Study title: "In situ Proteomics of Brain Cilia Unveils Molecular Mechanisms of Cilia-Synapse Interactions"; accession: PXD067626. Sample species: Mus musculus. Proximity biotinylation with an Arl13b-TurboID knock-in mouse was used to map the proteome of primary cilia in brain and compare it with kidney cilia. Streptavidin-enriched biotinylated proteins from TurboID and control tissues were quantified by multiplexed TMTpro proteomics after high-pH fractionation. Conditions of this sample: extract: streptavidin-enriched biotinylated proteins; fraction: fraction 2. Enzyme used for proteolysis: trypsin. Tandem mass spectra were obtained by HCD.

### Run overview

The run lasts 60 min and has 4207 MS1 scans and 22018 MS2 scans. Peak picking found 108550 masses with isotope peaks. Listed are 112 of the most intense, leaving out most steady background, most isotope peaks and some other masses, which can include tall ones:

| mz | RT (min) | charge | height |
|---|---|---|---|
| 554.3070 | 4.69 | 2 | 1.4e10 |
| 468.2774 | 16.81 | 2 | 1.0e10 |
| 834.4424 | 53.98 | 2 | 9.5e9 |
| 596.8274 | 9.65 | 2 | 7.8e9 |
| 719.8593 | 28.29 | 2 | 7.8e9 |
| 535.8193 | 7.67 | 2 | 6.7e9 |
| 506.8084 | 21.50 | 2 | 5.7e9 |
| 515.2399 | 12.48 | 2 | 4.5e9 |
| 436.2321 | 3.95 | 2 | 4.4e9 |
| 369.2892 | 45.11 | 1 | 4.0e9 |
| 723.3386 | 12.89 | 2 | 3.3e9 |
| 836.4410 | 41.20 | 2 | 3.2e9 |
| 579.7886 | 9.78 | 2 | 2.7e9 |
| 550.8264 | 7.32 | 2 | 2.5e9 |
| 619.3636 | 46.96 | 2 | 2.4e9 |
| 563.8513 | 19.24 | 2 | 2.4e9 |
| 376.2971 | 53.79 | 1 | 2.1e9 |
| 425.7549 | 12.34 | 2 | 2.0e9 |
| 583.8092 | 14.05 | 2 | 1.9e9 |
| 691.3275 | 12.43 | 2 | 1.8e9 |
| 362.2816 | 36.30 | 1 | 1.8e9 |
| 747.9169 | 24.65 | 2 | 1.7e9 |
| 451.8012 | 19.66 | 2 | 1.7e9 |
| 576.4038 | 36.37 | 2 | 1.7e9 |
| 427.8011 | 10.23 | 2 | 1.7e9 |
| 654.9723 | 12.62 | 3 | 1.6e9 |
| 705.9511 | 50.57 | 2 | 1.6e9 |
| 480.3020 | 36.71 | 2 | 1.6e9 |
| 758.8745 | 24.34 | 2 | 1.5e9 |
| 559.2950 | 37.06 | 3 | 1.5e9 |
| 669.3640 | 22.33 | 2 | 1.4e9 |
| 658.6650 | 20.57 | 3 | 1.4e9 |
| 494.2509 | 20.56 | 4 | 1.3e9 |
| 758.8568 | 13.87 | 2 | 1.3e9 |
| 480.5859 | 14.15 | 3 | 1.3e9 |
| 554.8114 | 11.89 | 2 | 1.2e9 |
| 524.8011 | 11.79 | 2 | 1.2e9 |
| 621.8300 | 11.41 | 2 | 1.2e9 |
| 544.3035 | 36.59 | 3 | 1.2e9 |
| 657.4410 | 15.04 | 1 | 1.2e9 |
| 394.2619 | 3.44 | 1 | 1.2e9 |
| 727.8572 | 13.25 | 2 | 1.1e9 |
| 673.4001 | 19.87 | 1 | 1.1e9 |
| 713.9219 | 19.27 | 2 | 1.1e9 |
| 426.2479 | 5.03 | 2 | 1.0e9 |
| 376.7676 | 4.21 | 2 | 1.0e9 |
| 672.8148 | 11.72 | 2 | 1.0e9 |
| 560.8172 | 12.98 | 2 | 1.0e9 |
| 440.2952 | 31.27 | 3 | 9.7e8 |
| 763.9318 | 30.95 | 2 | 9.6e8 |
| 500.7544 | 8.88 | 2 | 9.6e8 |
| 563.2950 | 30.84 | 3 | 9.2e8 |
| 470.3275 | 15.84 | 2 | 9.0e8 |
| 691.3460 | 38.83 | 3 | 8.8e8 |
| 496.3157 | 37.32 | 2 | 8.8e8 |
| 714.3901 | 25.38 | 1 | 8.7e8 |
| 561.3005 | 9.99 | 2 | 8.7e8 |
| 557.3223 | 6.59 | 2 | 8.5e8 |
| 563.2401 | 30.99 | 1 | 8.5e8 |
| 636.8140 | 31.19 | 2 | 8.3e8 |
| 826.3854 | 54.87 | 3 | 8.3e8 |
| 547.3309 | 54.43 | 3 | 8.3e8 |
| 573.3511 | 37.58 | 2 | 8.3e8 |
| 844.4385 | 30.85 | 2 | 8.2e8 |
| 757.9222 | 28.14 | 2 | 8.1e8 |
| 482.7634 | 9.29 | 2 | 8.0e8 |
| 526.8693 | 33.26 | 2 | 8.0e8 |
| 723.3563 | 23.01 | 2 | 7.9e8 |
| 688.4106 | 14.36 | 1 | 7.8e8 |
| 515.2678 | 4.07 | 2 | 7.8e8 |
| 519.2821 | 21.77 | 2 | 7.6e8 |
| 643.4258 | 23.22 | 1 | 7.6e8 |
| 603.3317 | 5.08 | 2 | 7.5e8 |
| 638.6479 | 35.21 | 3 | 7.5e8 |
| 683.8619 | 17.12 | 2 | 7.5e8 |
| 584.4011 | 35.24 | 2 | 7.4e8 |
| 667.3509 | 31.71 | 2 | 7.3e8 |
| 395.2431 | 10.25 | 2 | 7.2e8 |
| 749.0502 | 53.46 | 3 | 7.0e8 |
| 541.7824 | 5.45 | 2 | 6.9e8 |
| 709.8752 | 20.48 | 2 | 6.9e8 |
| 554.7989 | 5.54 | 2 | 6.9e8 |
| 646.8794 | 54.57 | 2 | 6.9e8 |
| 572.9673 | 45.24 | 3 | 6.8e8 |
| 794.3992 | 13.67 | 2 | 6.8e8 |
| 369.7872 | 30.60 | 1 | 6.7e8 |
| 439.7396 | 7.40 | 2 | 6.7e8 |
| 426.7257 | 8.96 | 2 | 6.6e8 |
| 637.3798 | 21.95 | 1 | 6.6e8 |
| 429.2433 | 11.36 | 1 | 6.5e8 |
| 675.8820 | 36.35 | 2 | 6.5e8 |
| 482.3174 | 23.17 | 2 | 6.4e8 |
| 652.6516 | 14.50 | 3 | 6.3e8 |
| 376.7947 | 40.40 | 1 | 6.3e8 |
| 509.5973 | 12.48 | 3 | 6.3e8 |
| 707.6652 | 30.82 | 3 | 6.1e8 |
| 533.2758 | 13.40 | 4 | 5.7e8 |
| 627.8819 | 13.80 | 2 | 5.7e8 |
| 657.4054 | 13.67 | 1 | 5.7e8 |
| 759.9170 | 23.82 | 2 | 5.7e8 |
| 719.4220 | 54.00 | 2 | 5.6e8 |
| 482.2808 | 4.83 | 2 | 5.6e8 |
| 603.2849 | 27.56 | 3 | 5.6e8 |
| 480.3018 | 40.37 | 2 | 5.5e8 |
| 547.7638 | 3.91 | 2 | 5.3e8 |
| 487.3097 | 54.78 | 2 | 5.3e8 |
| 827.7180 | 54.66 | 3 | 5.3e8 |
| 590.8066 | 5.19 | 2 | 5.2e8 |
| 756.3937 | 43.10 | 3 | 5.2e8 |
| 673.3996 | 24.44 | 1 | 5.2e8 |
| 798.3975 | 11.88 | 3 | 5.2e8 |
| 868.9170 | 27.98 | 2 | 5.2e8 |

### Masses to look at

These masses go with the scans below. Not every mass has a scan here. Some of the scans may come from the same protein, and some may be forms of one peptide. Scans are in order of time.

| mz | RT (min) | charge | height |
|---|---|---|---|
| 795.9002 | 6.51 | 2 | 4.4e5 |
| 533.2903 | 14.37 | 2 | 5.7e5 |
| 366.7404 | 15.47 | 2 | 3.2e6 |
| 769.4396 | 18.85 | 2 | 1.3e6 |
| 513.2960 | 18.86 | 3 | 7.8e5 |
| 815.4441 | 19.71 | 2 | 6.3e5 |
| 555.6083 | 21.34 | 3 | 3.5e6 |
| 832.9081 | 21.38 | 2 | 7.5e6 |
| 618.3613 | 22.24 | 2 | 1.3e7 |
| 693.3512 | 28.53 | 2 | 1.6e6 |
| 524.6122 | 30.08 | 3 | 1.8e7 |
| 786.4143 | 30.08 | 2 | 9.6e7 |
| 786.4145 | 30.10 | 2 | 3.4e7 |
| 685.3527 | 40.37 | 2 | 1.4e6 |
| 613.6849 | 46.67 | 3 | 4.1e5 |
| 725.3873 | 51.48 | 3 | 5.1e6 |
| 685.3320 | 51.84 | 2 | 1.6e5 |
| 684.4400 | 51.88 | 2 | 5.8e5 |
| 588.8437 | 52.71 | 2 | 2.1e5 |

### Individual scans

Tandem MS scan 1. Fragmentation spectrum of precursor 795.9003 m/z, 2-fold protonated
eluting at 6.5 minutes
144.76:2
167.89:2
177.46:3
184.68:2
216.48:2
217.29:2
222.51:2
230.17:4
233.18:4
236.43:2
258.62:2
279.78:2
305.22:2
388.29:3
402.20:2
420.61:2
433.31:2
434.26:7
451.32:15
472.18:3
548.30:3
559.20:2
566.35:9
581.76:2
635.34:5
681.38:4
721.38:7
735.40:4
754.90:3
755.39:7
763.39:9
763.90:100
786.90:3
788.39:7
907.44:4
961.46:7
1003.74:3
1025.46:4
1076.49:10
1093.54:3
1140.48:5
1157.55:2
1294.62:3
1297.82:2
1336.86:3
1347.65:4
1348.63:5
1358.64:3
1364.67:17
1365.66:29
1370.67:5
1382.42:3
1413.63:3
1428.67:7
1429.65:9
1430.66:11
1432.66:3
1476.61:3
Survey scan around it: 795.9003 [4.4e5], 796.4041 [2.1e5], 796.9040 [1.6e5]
Marked peaks: precursor-CH4SO^2+ at 763.90 | y1 at 451.32 | b7-CH4SO at 1076.49 | b4 at 763.39 | y2 at 566.35 | b1 at 434.26 | b6-CH4SO at 961.46 | b3 at 635.34 | b7 at 1140.48 | y3 at 681.38 | b6 at 1025.46 | a4 at 735.40 | precursor-H2O^2+ at 786.90 | b2 at 548.30 | y7-CH4SO at 1093.54 | y7 at 1157.55 | cleaved tag at 305.22 | y1-H2O at 433.31
Candidate sequences:
1) (tmtpro)-ENSQM(ox)DDK(tmtpro), high, 99%
Source protein: Vacuolar protein sorting-associated protein 35 (Vps35, Q9EQH3)

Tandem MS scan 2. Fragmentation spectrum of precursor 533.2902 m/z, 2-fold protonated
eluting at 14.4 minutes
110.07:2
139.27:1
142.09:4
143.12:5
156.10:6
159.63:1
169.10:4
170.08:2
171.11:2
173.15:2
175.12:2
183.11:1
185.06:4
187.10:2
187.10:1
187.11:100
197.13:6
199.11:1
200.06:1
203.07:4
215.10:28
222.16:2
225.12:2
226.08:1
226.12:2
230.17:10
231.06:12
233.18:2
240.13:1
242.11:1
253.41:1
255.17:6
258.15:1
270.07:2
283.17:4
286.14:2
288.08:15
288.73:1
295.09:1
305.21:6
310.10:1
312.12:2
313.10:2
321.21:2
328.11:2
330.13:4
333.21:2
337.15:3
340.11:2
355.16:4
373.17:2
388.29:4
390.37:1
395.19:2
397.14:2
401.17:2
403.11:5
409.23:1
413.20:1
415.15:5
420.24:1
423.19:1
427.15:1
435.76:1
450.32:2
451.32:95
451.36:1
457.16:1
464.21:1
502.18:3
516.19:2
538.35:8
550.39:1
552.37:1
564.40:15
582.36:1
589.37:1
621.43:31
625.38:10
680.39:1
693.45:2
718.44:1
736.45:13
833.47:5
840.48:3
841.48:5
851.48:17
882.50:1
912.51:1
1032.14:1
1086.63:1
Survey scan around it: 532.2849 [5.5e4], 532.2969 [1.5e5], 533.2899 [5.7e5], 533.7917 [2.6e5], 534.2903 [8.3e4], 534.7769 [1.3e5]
Marked peaks: a2 at 187.11 | y1 at 451.32 | y3 at 621.43 | b2 at 215.10 | y5 at 851.48 | y2 at 564.40 | internal DDG at 288.08 | y4 at 736.45 | internal DD at 231.06 | cleaved tag at 305.21 | y5-H2O at 833.47 | internal GL-CO at 143.12 | b3 at 330.13 | internal DD-CO at 203.07 | b5 at 502.18 | b3-H2O at 312.12 | internal DGL at 286.14 | internal GL at 171.11 | internal DDGL at 401.17 | y4-H2O at 718.44 | b4-H2O at 427.15
Candidate sequences:
1) DVDDGLK(tmtpro), fairly high, 95%
Source protein: Acetyl-CoA carboxylase 1 (Acaca, Q5SWU9)

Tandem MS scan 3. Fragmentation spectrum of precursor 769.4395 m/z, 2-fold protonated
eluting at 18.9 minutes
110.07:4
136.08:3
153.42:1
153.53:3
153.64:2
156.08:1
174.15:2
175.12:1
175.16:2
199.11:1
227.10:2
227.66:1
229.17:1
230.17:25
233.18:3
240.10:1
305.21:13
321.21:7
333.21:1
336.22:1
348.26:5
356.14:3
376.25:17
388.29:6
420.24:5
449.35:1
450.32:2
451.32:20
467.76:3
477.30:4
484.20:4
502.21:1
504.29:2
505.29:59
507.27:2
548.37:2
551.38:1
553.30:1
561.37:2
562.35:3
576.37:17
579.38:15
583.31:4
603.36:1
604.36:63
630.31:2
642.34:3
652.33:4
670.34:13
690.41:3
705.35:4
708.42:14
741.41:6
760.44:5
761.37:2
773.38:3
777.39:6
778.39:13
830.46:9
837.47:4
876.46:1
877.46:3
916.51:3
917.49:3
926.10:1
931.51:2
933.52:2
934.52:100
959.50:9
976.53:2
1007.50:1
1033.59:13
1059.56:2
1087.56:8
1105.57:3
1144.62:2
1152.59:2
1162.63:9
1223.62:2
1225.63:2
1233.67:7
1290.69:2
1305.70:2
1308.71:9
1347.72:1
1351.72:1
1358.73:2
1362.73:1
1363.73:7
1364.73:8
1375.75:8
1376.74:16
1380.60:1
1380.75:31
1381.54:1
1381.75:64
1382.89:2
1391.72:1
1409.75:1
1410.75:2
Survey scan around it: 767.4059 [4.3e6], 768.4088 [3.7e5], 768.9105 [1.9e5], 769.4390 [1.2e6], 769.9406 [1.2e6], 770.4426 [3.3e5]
Marked peaks: y5 at 934.52 | b3 at 604.36 | b2 at 505.29 | y1 at 451.32 | a3 at 576.37 | b1 at 376.25 | y2 at 579.38 | y3 at 708.42 | cleaved tag at 305.21 | y6 at 1033.59 | b5 at 830.46 | b6 at 959.50 | y7 at 1162.63 | b7 at 1087.56 | precursor-H2O^2+ at 760.44 | a1 at 348.26 | a2 at 477.30 | internal PEEQ at 484.20 | y4 at 837.47 | y3-H2O at 690.41 | y5-H2O at 916.51 | y2-NH3 at 562.35 | y5-NH3 at 917.49 | y5^2+ at 467.76 | internal PEE at 356.14 | a6 at 931.51 | y7-H2O at 1144.62 | a7 at 1059.56 | internal PE at 227.10 | y2-H2O at 561.37 | internal PE-CO at 199.11
Candidate sequences:
1) (tmtpro)-AEVPEEQK(tmtpro), high, 99%
Source protein: [F-actin]-monooxygenase MICAL3 (Mical3, Q8CJ19)

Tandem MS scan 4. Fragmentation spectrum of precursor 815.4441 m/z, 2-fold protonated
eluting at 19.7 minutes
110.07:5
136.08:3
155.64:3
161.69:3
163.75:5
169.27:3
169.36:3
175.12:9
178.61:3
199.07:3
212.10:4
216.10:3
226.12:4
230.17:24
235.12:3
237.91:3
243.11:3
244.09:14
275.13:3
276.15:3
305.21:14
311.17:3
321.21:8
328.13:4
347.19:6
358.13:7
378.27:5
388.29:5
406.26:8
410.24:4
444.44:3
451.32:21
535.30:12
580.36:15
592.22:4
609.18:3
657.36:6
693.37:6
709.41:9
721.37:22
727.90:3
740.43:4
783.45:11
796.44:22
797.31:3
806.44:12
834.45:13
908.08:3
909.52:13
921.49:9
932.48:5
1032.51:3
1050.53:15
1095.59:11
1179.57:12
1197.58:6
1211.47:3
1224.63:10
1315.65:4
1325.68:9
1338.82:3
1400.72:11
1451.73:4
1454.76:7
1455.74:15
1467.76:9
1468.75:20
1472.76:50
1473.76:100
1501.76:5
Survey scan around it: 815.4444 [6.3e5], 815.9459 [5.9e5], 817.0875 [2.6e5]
Marked peaks: b4 at 721.37 | y4 at 796.44 | y1 at 451.32 | y2 at 580.36 | b7 at 1050.53 | cleaved tag at 305.21 | y5 at 909.52 | b5 at 834.45 | b2 at 535.30 | precursor-H2O^2+ at 806.44 | b8 at 1179.57 | y7 at 1095.59 | y8 at 1224.63 | b6 at 921.49 | y3 at 709.41 | b1 at 406.26 | a4 at 693.37 | a1 at 378.27
Candidate sequences:
1) (tmtpro)-TEGELSEEK(tmtpro), high, 99%
Source protein: [F-actin]-monooxygenase MICAL3 (Mical3, Q8CJ19)

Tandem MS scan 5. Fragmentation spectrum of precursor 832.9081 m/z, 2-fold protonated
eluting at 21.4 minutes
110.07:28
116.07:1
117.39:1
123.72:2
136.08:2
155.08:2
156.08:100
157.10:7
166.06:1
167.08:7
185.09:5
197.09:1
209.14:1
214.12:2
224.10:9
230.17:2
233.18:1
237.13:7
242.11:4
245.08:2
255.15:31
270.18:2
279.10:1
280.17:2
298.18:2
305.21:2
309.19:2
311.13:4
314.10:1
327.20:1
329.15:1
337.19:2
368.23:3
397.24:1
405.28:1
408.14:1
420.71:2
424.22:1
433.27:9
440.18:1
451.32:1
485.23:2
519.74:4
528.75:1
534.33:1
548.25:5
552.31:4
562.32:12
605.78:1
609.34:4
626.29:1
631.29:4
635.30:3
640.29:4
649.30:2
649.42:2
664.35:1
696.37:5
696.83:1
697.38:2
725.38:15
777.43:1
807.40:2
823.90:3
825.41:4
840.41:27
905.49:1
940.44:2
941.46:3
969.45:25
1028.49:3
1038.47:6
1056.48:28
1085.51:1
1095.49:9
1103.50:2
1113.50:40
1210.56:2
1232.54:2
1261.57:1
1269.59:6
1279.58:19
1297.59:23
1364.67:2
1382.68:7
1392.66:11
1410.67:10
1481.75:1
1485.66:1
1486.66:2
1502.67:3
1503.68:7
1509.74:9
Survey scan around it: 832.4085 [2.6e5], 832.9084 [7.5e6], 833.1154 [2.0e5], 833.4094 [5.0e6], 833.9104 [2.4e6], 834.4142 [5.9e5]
Marked peaks: y1 at 156.08 | b7 at 1113.50 | y2 at 255.15 | immonium H at 110.07 | b6 at 1056.48 | b4 at 840.41 | b5 at 969.45 | b9 at 1297.59 | b9-H2O at 1279.58 | b3 at 725.38 | b2 at 562.32 | b10-H2O at 1392.66 | b10 at 1410.67 | b7-H2O at 1095.49 | b1 at 433.27 | internal SGP-H2O at 224.10 | b11 at 1509.74 | internal PS-CO at 157.10 | a10 at 1382.68 | internal PS-H2O at 167.08 | y2-H2O at 237.13 | a9 at 1269.59 | b6-H2O at 1038.47 | internal PS at 185.09 | y7 at 696.37 | y5 at 552.31 | internal SGP at 242.11 | y8 at 825.41 | y6 at 609.34 | a6 at 1028.49 | a5 at 941.46 | precursor-H2O^2+ at 823.90 | y3 at 368.23 | internal GP at 155.08 | internal PSI-H2O at 280.17 | internal PSI at 298.18 | y10 at 1103.50 | internal DE at 245.08 | a3 at 697.38 | y11 at 1232.54 | y9 at 940.44 | cleaved tag at 305.21 | y8-H2O at 807.40 | immonium Y at 136.08 | b8 at 1210.56 | a2 at 534.33 | internal SGPS at 329.15 | a1 at 405.28 | a11 at 1481.75 | internal PSIV at 397.24 | a7 at 1085.51 | internal YD at 279.10 | internal EYD at 408.14
Candidate sequences:
1) (tmtpro)-QEYDESGPSIVH, high, 99%
Source protein: Actin, cytoplasmic 2 (Actg1, P63260) (or a close relative)

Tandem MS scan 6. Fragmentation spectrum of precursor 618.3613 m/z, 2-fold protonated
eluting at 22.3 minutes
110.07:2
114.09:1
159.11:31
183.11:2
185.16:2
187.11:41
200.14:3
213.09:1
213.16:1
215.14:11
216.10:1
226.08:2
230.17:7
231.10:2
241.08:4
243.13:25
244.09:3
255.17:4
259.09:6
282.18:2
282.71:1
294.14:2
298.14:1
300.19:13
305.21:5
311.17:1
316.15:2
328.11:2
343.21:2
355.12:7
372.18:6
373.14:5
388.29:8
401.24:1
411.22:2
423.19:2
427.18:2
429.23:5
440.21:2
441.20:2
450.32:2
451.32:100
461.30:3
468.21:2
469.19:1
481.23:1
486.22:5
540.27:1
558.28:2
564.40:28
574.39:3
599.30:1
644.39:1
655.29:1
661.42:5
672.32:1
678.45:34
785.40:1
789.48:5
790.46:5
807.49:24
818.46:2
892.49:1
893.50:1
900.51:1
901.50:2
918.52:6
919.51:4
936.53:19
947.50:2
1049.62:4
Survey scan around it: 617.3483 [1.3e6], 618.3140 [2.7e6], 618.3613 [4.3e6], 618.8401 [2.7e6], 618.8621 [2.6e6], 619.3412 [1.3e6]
Marked peaks: y1 at 451.32 | b2 at 187.11 | y3 at 678.45 | a2 at 159.11 | y2 at 564.40 | internal IE at 243.13 | y4 at 807.49 | y5 at 936.53 | b3 at 300.19 | internal IE-CO at 215.14 | internal EEN-H2O at 355.12 | y5-H2O at 918.52 | internal IEE at 372.18 | internal EE at 259.09 | y4-H2O at 789.48 | y4-NH3 at 790.46 | internal IEEN at 486.22 | cleaved tag at 305.21 | b4 at 429.23 | internal EEN at 373.14 | y3-NH3 at 661.42 | y6 at 1049.62 | internal EE-H2O at 241.08 | y5-NH3 at 919.51 | internal EN at 244.09 | b3-H2O at 282.18 | internal EN-H2O at 226.08 | b5 at 558.28 | internal VI-CO at 185.16 | internal EE-CO at 231.10 | b4-H2O at 411.22 | b6-NH3 at 655.29 | a4 at 401.24 | b6 at 672.32 | b7 at 785.40 | internal EN-CO at 216.10 | internal VI at 213.16 | b5-H2O at 540.27
Candidate sequences:
1) SVIEENIK(tmtpro), high, 99%
Source protein: Acetyl-CoA carboxylase 1 (Acaca, Q5SWU9)

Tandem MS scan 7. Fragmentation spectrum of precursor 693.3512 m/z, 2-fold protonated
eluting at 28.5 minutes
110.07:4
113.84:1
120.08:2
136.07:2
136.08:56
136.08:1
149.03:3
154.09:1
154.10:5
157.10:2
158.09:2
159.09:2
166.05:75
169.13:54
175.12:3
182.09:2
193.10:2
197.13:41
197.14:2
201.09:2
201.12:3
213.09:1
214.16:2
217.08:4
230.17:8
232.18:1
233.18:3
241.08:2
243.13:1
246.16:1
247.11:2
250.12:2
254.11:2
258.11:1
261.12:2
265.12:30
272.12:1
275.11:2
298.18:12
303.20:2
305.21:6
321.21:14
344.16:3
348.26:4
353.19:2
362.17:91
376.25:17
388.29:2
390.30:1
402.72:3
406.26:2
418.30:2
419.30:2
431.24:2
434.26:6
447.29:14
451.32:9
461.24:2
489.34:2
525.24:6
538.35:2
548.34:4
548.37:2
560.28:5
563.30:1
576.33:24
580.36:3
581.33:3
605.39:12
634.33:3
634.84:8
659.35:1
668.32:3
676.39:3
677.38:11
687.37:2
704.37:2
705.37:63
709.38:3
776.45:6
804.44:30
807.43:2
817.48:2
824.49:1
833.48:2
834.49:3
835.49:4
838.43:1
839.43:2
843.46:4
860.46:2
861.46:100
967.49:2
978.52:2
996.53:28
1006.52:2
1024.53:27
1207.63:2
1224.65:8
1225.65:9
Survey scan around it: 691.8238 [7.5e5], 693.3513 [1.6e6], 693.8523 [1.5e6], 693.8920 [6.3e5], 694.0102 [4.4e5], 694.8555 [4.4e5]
Marked peaks: b6 at 861.46 | y3 at 362.17 | y1 at 166.05 | b4 at 705.37 | immonium Y at 136.08 | internal PV-CO at 169.13 | internal PV at 197.13 | b5 at 804.44 | y2 at 265.12 | a7 at 996.53 | b7 at 1024.53 | b3 at 576.33 | b1 at 376.25 | b2 at 447.29 | y3-CH4SO at 298.18 | a4 at 677.38 | cleaved tag at 305.21 | a5 at 776.45 | y4 at 525.24 | a1 at 348.26 | a3 at 548.34 | b6-H2O at 843.46 | y2-CH4SO at 201.12 | y3-H2O at 344.16 | internal YP at 261.12 | internal AE at 201.09 | b4-H2O at 687.37 | b7-H2O at 1006.52 | internal VG at 157.10 | y2-H2O at 247.11 | a2 at 419.30
Candidate sequences:
1) (tmtpro)-AAEEVGYPVM(ox), high, 99%
Source protein: Acetyl-CoA carboxylase 1 (Acaca, Q5SWU9)

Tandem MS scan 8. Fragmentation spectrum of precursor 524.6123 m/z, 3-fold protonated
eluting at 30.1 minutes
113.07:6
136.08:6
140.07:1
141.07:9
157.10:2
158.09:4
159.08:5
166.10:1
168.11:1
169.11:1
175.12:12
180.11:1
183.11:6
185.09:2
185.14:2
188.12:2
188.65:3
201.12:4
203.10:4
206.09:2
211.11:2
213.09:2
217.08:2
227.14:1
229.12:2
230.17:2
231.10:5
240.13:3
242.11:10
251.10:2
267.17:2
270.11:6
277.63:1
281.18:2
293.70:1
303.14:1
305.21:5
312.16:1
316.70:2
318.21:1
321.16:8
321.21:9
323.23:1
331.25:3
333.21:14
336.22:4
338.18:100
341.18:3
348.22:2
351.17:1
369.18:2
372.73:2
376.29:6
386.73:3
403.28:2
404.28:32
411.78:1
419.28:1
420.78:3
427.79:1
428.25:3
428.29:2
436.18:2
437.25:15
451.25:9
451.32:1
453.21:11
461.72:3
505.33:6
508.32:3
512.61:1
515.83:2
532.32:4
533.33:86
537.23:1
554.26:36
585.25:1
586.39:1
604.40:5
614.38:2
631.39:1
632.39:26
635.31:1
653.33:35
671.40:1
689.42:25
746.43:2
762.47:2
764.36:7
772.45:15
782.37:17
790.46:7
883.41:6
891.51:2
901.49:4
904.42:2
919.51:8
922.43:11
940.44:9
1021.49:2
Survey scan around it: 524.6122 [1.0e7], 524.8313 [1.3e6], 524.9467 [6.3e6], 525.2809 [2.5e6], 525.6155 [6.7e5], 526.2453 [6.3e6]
Marked peaks: y2 at 338.18 | b2 at 533.33 | y4 at 554.26 | y5 at 653.33 | b1 at 404.28 | b3 at 632.39 | b4 at 689.42 | y6 at 782.37 | b5-H2O at 772.45 | y1 at 175.12 | y3 at 453.21 | y8-H2O at 922.43 | y8 at 940.44 | internal GT-H2O at 141.07 | b6 at 919.51 | y2-NH3 at 321.16 | b5 at 790.46 | y6-H2O at 764.36 | internal VT-H2O at 183.11 | y7 at 883.41 | a2 at 505.33 | a1 at 376.29 | immonium Y at 136.08 | internal TE at 231.10 | cleaved tag at 305.21 | a3 at 604.40 | internal GT at 159.08 | internal VT at 201.12 | b6-H2O at 901.49 | internal TE-CO at 203.10 | y1-NH3 at 158.09 | y8-H2O^2+ at 461.72 | internal TE-H2O at 213.09 | b3-H2O at 614.38 | a5 at 762.47 | internal VG at 157.10 | internal EV at 229.12 | y3-NH3 at 436.18 | y9-H2O at 1021.49 | a6 at 891.51 | internal TD at 217.08 | internal EV-H2O at 211.11 | y4-NH3 at 537.23 | y4^2+ at 277.63 | y5-H2O at 635.31 | b4-H2O at 671.40
Candidate sequences:
1) (tmtpro)-VEVGTEVTDYR, high, 99%
Source protein: Acetyl-CoA carboxylase 1 (Acaca, Q5SWU9)

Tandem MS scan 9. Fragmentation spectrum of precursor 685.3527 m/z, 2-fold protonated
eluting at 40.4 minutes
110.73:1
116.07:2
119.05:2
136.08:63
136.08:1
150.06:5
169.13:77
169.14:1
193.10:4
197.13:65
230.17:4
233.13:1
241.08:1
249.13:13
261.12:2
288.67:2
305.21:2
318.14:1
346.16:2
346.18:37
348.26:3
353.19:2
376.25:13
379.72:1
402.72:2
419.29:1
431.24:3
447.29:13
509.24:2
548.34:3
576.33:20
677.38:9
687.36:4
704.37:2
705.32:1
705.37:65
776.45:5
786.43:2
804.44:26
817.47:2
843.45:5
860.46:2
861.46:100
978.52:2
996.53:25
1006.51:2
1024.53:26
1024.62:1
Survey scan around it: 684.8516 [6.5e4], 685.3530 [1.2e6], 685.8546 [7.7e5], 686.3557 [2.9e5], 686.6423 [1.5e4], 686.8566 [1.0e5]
Against scan 7, the neutral mass is about 16.00 Da lighter. The peaks in common include scan 7's b1, b2, b3, b4, b5, b6 and b7. Moved by the same mass: that scan's y1 to 150.06, y2 to 249.13, y3 to 346.18, y4 to 509.24.
Marked peaks: b6 at 861.46 | internal PV-CO at 169.13 | internal PV at 197.13 | b4 at 705.37 | immonium Y at 136.08 | y3 at 346.18 | b5 at 804.44 | b7 at 1024.53 | a7 at 996.53 | b3 at 576.33 | b2 at 447.29 | y2 at 249.13 | b1 at 376.25 | a4 at 677.38 | y1 at 150.06 | a5 at 776.45 | b6-H2O at 843.45 | b4-H2O at 687.36 | a3 at 548.34 | a1 at 348.26 | cleaved tag at 305.21 | internal YP at 261.12 | b5-H2O at 786.43 | b7-H2O at 1006.51 | y4 at 509.24 | internal GYP at 318.14 | a2 at 419.29 | internal YP-CO at 233.13
Candidate sequences:
1) (tmtpro)-AAEEVGYPVM, high, 99%
Source protein: Acetyl-CoA carboxylase 1 (Acaca, Q5SWU9)

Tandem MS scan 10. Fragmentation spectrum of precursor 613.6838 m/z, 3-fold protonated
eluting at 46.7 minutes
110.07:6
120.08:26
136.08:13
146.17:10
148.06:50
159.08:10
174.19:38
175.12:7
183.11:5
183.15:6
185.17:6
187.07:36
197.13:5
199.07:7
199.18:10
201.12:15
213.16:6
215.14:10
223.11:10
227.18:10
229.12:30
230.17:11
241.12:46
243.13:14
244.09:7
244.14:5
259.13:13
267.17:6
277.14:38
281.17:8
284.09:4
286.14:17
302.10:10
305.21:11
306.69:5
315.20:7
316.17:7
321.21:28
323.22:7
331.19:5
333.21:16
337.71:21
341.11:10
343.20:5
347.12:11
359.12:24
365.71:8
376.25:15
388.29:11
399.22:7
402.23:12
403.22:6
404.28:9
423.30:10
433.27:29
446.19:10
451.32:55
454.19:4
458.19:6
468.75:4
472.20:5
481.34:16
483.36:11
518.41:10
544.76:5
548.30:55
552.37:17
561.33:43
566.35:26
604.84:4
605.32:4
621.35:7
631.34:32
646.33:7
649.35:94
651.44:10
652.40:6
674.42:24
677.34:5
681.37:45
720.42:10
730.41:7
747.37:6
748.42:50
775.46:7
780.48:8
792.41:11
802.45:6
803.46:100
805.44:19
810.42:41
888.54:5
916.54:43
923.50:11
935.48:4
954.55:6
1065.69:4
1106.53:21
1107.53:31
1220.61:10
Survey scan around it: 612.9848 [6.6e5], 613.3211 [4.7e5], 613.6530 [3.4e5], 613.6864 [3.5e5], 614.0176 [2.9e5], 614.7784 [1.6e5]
Marked peaks: b4 at 803.46 | y1 at 451.32 | y3 at 681.37 | b5 at 916.54 | b2 at 561.33 | y4 at 810.42 | b1 at 433.27 | y2 at 566.35 | b3 at 674.42 | y4-H2O at 792.41 | cleaved tag at 305.21 | y5 at 923.50 | a4 at 775.46 | a5 at 888.54
Candidate sequences:
1) (tmtpro)-QQLELLEDDK(tmtpro), high, 99%
Source protein: Shootin-1 (Shtn1, Q8K2Q9)

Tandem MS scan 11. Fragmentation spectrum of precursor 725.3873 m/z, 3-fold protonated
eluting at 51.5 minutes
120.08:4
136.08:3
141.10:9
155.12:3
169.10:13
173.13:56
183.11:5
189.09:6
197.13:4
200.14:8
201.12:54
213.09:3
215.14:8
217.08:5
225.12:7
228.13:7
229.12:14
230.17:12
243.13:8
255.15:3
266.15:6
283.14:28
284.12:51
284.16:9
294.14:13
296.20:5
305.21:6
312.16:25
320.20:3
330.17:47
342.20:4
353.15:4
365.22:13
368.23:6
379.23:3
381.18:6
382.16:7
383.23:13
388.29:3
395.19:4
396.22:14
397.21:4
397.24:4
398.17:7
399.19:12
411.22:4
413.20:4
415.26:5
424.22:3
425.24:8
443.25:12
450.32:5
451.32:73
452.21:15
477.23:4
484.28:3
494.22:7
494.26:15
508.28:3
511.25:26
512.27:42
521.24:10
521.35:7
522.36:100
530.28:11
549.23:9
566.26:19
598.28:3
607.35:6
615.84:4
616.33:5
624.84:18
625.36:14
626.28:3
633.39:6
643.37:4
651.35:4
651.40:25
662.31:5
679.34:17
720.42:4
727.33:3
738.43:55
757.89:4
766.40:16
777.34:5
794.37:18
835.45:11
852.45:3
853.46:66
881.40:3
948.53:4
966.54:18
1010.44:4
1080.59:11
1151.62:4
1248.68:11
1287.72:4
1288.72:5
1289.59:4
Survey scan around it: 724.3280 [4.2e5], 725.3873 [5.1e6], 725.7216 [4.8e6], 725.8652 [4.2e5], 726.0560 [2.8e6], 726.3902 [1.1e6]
Marked peaks: y2 at 522.36 | y1 at 451.32 | y5 at 853.46 | a2 at 173.13 | y4 at 738.43 | b2 at 201.12 | internal PAD at 284.12 | b3 at 330.17 | b5-H2O at 512.27 | internal PAN at 283.14 | internal PANLD at 511.25 | b3-H2O at 312.16 | y3 at 651.40 | internal PADPAN at 566.26 | y6 at 966.54 | y9^2+ at 624.84 | y12^2+ at 766.40 | internal PADPA at 452.21 | b6-H2O at 625.36 | internal PANL at 396.22 | internal VE at 229.12 | internal PA at 169.10 | b4 at 443.25 | y7 at 1080.59 | y5-H2O at 835.45 | y9 at 1248.68 | b5 at 530.28 | internal PA-CO at 141.10 | internal NL-CO at 200.14 | internal EL at 243.13 | b4-H2O at 425.24 | internal EL-CO at 215.14 | internal NL at 228.13 | internal DPAN at 398.17 | internal EL-H2O at 225.12 | internal PADP at 381.18 | cleaved tag at 305.21 | y3-H2O at 633.39 | internal SE-CO at 189.09 | internal SE at 217.08 | b2-H2O at 183.11 | a4 at 415.26 | y9-NH3^2+ at 616.33 | y9-H2O^2+ at 615.84 | y6-H2O at 948.53 | y12-NH3^2+ at 757.89 | internal VEL at 342.20 | y4-H2O at 720.42 | b6 at 643.37 | y8 at 1151.62 | internal IPAD at 397.21 | internal DP at 213.09 | internal PANLDS at 598.28
Candidate sequences:
1) TVELSIPADPANLDSEAK(tmtpro), high, 99%
Source protein: Acetyl-CoA carboxylase 1 (Acaca, Q5SWU9)

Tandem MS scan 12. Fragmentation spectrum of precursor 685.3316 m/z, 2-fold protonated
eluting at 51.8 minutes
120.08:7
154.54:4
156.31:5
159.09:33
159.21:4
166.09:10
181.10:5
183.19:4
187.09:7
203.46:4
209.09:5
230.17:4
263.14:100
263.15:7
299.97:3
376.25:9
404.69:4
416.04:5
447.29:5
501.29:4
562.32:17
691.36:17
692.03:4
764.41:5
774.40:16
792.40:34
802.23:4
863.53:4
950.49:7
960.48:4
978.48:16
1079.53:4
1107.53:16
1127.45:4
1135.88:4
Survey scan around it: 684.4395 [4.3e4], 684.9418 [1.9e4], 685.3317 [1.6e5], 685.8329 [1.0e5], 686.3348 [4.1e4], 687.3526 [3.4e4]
Marked peaks: y2 at 263.14 | b5 at 792.40 | immonium W at 159.09 | b3 at 562.32 | b4 at 691.36 | b7 at 1107.53 | b6 at 978.48 | b5-H2O at 774.40 | y1 at 166.09 | b1 at 376.25 | a6 at 950.49 | immonium F at 120.08 | a5 at 764.41 | b2 at 447.29 | b6-H2O at 960.48 | a7 at 1079.53
Candidate sequences:
1) (tmtpro)-AADETWEPF, high, 99%
Source protein: Transthyretin (TTR, O46375, Bos taurus), a common contaminant

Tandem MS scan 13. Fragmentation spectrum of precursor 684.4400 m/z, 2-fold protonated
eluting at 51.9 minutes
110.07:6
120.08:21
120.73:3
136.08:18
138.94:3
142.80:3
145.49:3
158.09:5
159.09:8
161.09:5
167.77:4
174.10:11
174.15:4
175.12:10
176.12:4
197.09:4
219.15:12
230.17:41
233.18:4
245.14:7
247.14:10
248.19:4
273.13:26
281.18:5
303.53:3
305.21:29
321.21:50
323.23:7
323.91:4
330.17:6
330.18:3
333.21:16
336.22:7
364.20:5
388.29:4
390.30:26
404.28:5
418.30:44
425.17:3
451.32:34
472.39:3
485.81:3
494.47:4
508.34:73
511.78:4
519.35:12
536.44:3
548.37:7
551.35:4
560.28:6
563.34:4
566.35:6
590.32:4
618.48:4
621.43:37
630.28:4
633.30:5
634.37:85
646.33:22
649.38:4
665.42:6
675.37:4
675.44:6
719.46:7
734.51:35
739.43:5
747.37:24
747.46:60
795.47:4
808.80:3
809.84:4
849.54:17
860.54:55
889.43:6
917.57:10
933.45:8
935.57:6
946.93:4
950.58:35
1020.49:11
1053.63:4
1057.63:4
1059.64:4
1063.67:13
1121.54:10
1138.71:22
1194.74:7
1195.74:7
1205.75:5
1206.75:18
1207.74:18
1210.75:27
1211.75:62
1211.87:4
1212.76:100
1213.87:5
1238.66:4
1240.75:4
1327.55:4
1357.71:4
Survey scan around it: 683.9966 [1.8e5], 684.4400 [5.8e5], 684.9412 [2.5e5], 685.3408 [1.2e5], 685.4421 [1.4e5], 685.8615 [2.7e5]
Marked peaks: b3 at 634.37 | y2 at 508.34 | b4 at 747.46 | b5 at 860.54 | b1 at 418.30 | y3 at 621.43 | y6 at 950.58 | y4 at 734.51 | y1 at 451.32 | cleaved tag at 305.21 | a1 at 390.30 | y5 at 849.54 | b2 at 519.35 | b6 at 917.57 | a4 at 719.46 | precursor-H2O^2+ at 675.44 | internal TDI at 330.17
Candidate sequences:
1) (tmtpro)-ITDIIGK(tmtpro), high, 98%
Source protein: Acetyl-CoA carboxylase 1 (Acaca, Q5SWU9) (or a close relative)

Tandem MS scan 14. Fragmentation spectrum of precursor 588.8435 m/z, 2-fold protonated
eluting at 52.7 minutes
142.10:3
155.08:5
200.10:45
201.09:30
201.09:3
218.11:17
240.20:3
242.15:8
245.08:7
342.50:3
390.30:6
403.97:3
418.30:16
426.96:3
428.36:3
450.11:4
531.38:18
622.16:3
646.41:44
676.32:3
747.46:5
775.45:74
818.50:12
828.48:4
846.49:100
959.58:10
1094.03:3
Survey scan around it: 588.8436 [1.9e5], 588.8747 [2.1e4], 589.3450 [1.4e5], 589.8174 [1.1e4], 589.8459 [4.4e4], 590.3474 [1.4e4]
Marked peaks: b5 at 846.49 | b4 at 775.45 | y2-H2O at 200.10 | b3 at 646.41 | y2-NH3 at 201.09 | b2 at 531.38 | y2 at 218.11 | b1 at 418.30 | a5 at 818.50 | b6 at 959.58 | internal IQ at 242.15 | internal DE at 245.08 | a1 at 390.30 | a4 at 747.46 | b5-H2O at 828.48
Candidate sequences:
1) (tmtpro)-LLDEAIQA, high, 99%
Source protein: Vacuolar protein sorting-associated protein 35 (Vps35, Q9EQH3)

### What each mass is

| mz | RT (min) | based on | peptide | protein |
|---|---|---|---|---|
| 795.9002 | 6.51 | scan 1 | (tmtpro)-ENSQM(ox)DDK(tmtpro) | Vps35 |
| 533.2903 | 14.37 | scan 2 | DVDDGLK(tmtpro) | Acaca |
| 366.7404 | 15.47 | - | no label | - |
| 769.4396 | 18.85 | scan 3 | (tmtpro)-AEVPEEQK(tmtpro) | Mical3 |
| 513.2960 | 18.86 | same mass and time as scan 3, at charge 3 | (tmtpro)-AEVPEEQK(tmtpro) | Mical3 |
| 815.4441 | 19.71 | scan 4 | (tmtpro)-TEGELSEEK(tmtpro) | Mical3 |
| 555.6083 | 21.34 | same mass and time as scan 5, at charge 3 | (tmtpro)-QEYDESGPSIVH | Actg1 (or a close relative) |
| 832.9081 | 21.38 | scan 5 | (tmtpro)-QEYDESGPSIVH | Actg1 (or a close relative) |
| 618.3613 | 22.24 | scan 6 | SVIEENIK(tmtpro) | Acaca |
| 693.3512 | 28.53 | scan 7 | (tmtpro)-AAEEVGYPVM(ox) | Acaca |
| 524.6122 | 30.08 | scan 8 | (tmtpro)-VEVGTEVTDYR | Acaca |
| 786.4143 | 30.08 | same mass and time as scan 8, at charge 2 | (tmtpro)-VEVGTEVTDYR | Acaca |
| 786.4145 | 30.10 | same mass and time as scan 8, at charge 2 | (tmtpro)-VEVGTEVTDYR | Acaca |
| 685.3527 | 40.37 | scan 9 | (tmtpro)-AAEEVGYPVM | Acaca |
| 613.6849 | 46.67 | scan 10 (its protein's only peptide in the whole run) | (tmtpro)-QQLELLEDDK(tmtpro) | Shtn1 (rests on one peptide) |
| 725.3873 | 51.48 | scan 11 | TVELSIPADPANLDSEAK(tmtpro) | Acaca |
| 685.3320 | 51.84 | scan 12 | (tmtpro)-AADETWEPF | TTR of Bos taurus, a contaminant |
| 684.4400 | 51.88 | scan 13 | (tmtpro)-ITDIIGK(tmtpro) | Acaca (or a close relative) |
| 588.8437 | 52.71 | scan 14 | (tmtpro)-LLDEAIQA | Vps35 |

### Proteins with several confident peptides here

- Scans 1 and 14: 2 peptides of Vacuolar protein sorting-associated protein 35 (Vps35, Q9EQH3). These scans cover residues 15-22 and 545-552 of its 796 residues.
- Scans 2, 6, 7, 8, 9, 11 and 13: 6 peptides of Acetyl-CoA carboxylase 1 (Acaca, Q5SWU9). These scans cover residues 292-308, 1409-1419, 1781-1787, 1991-2008 and 2285-2292 of its 2345 residues. 1 of the peptides could also come from a close relative.
- Scans 3 and 4: 2 peptides of [F-actin]-monooxygenase MICAL3 (Mical3, Q8CJ19). These scans cover residues 1205-1212 and 1937-1945 of its 1993 residues.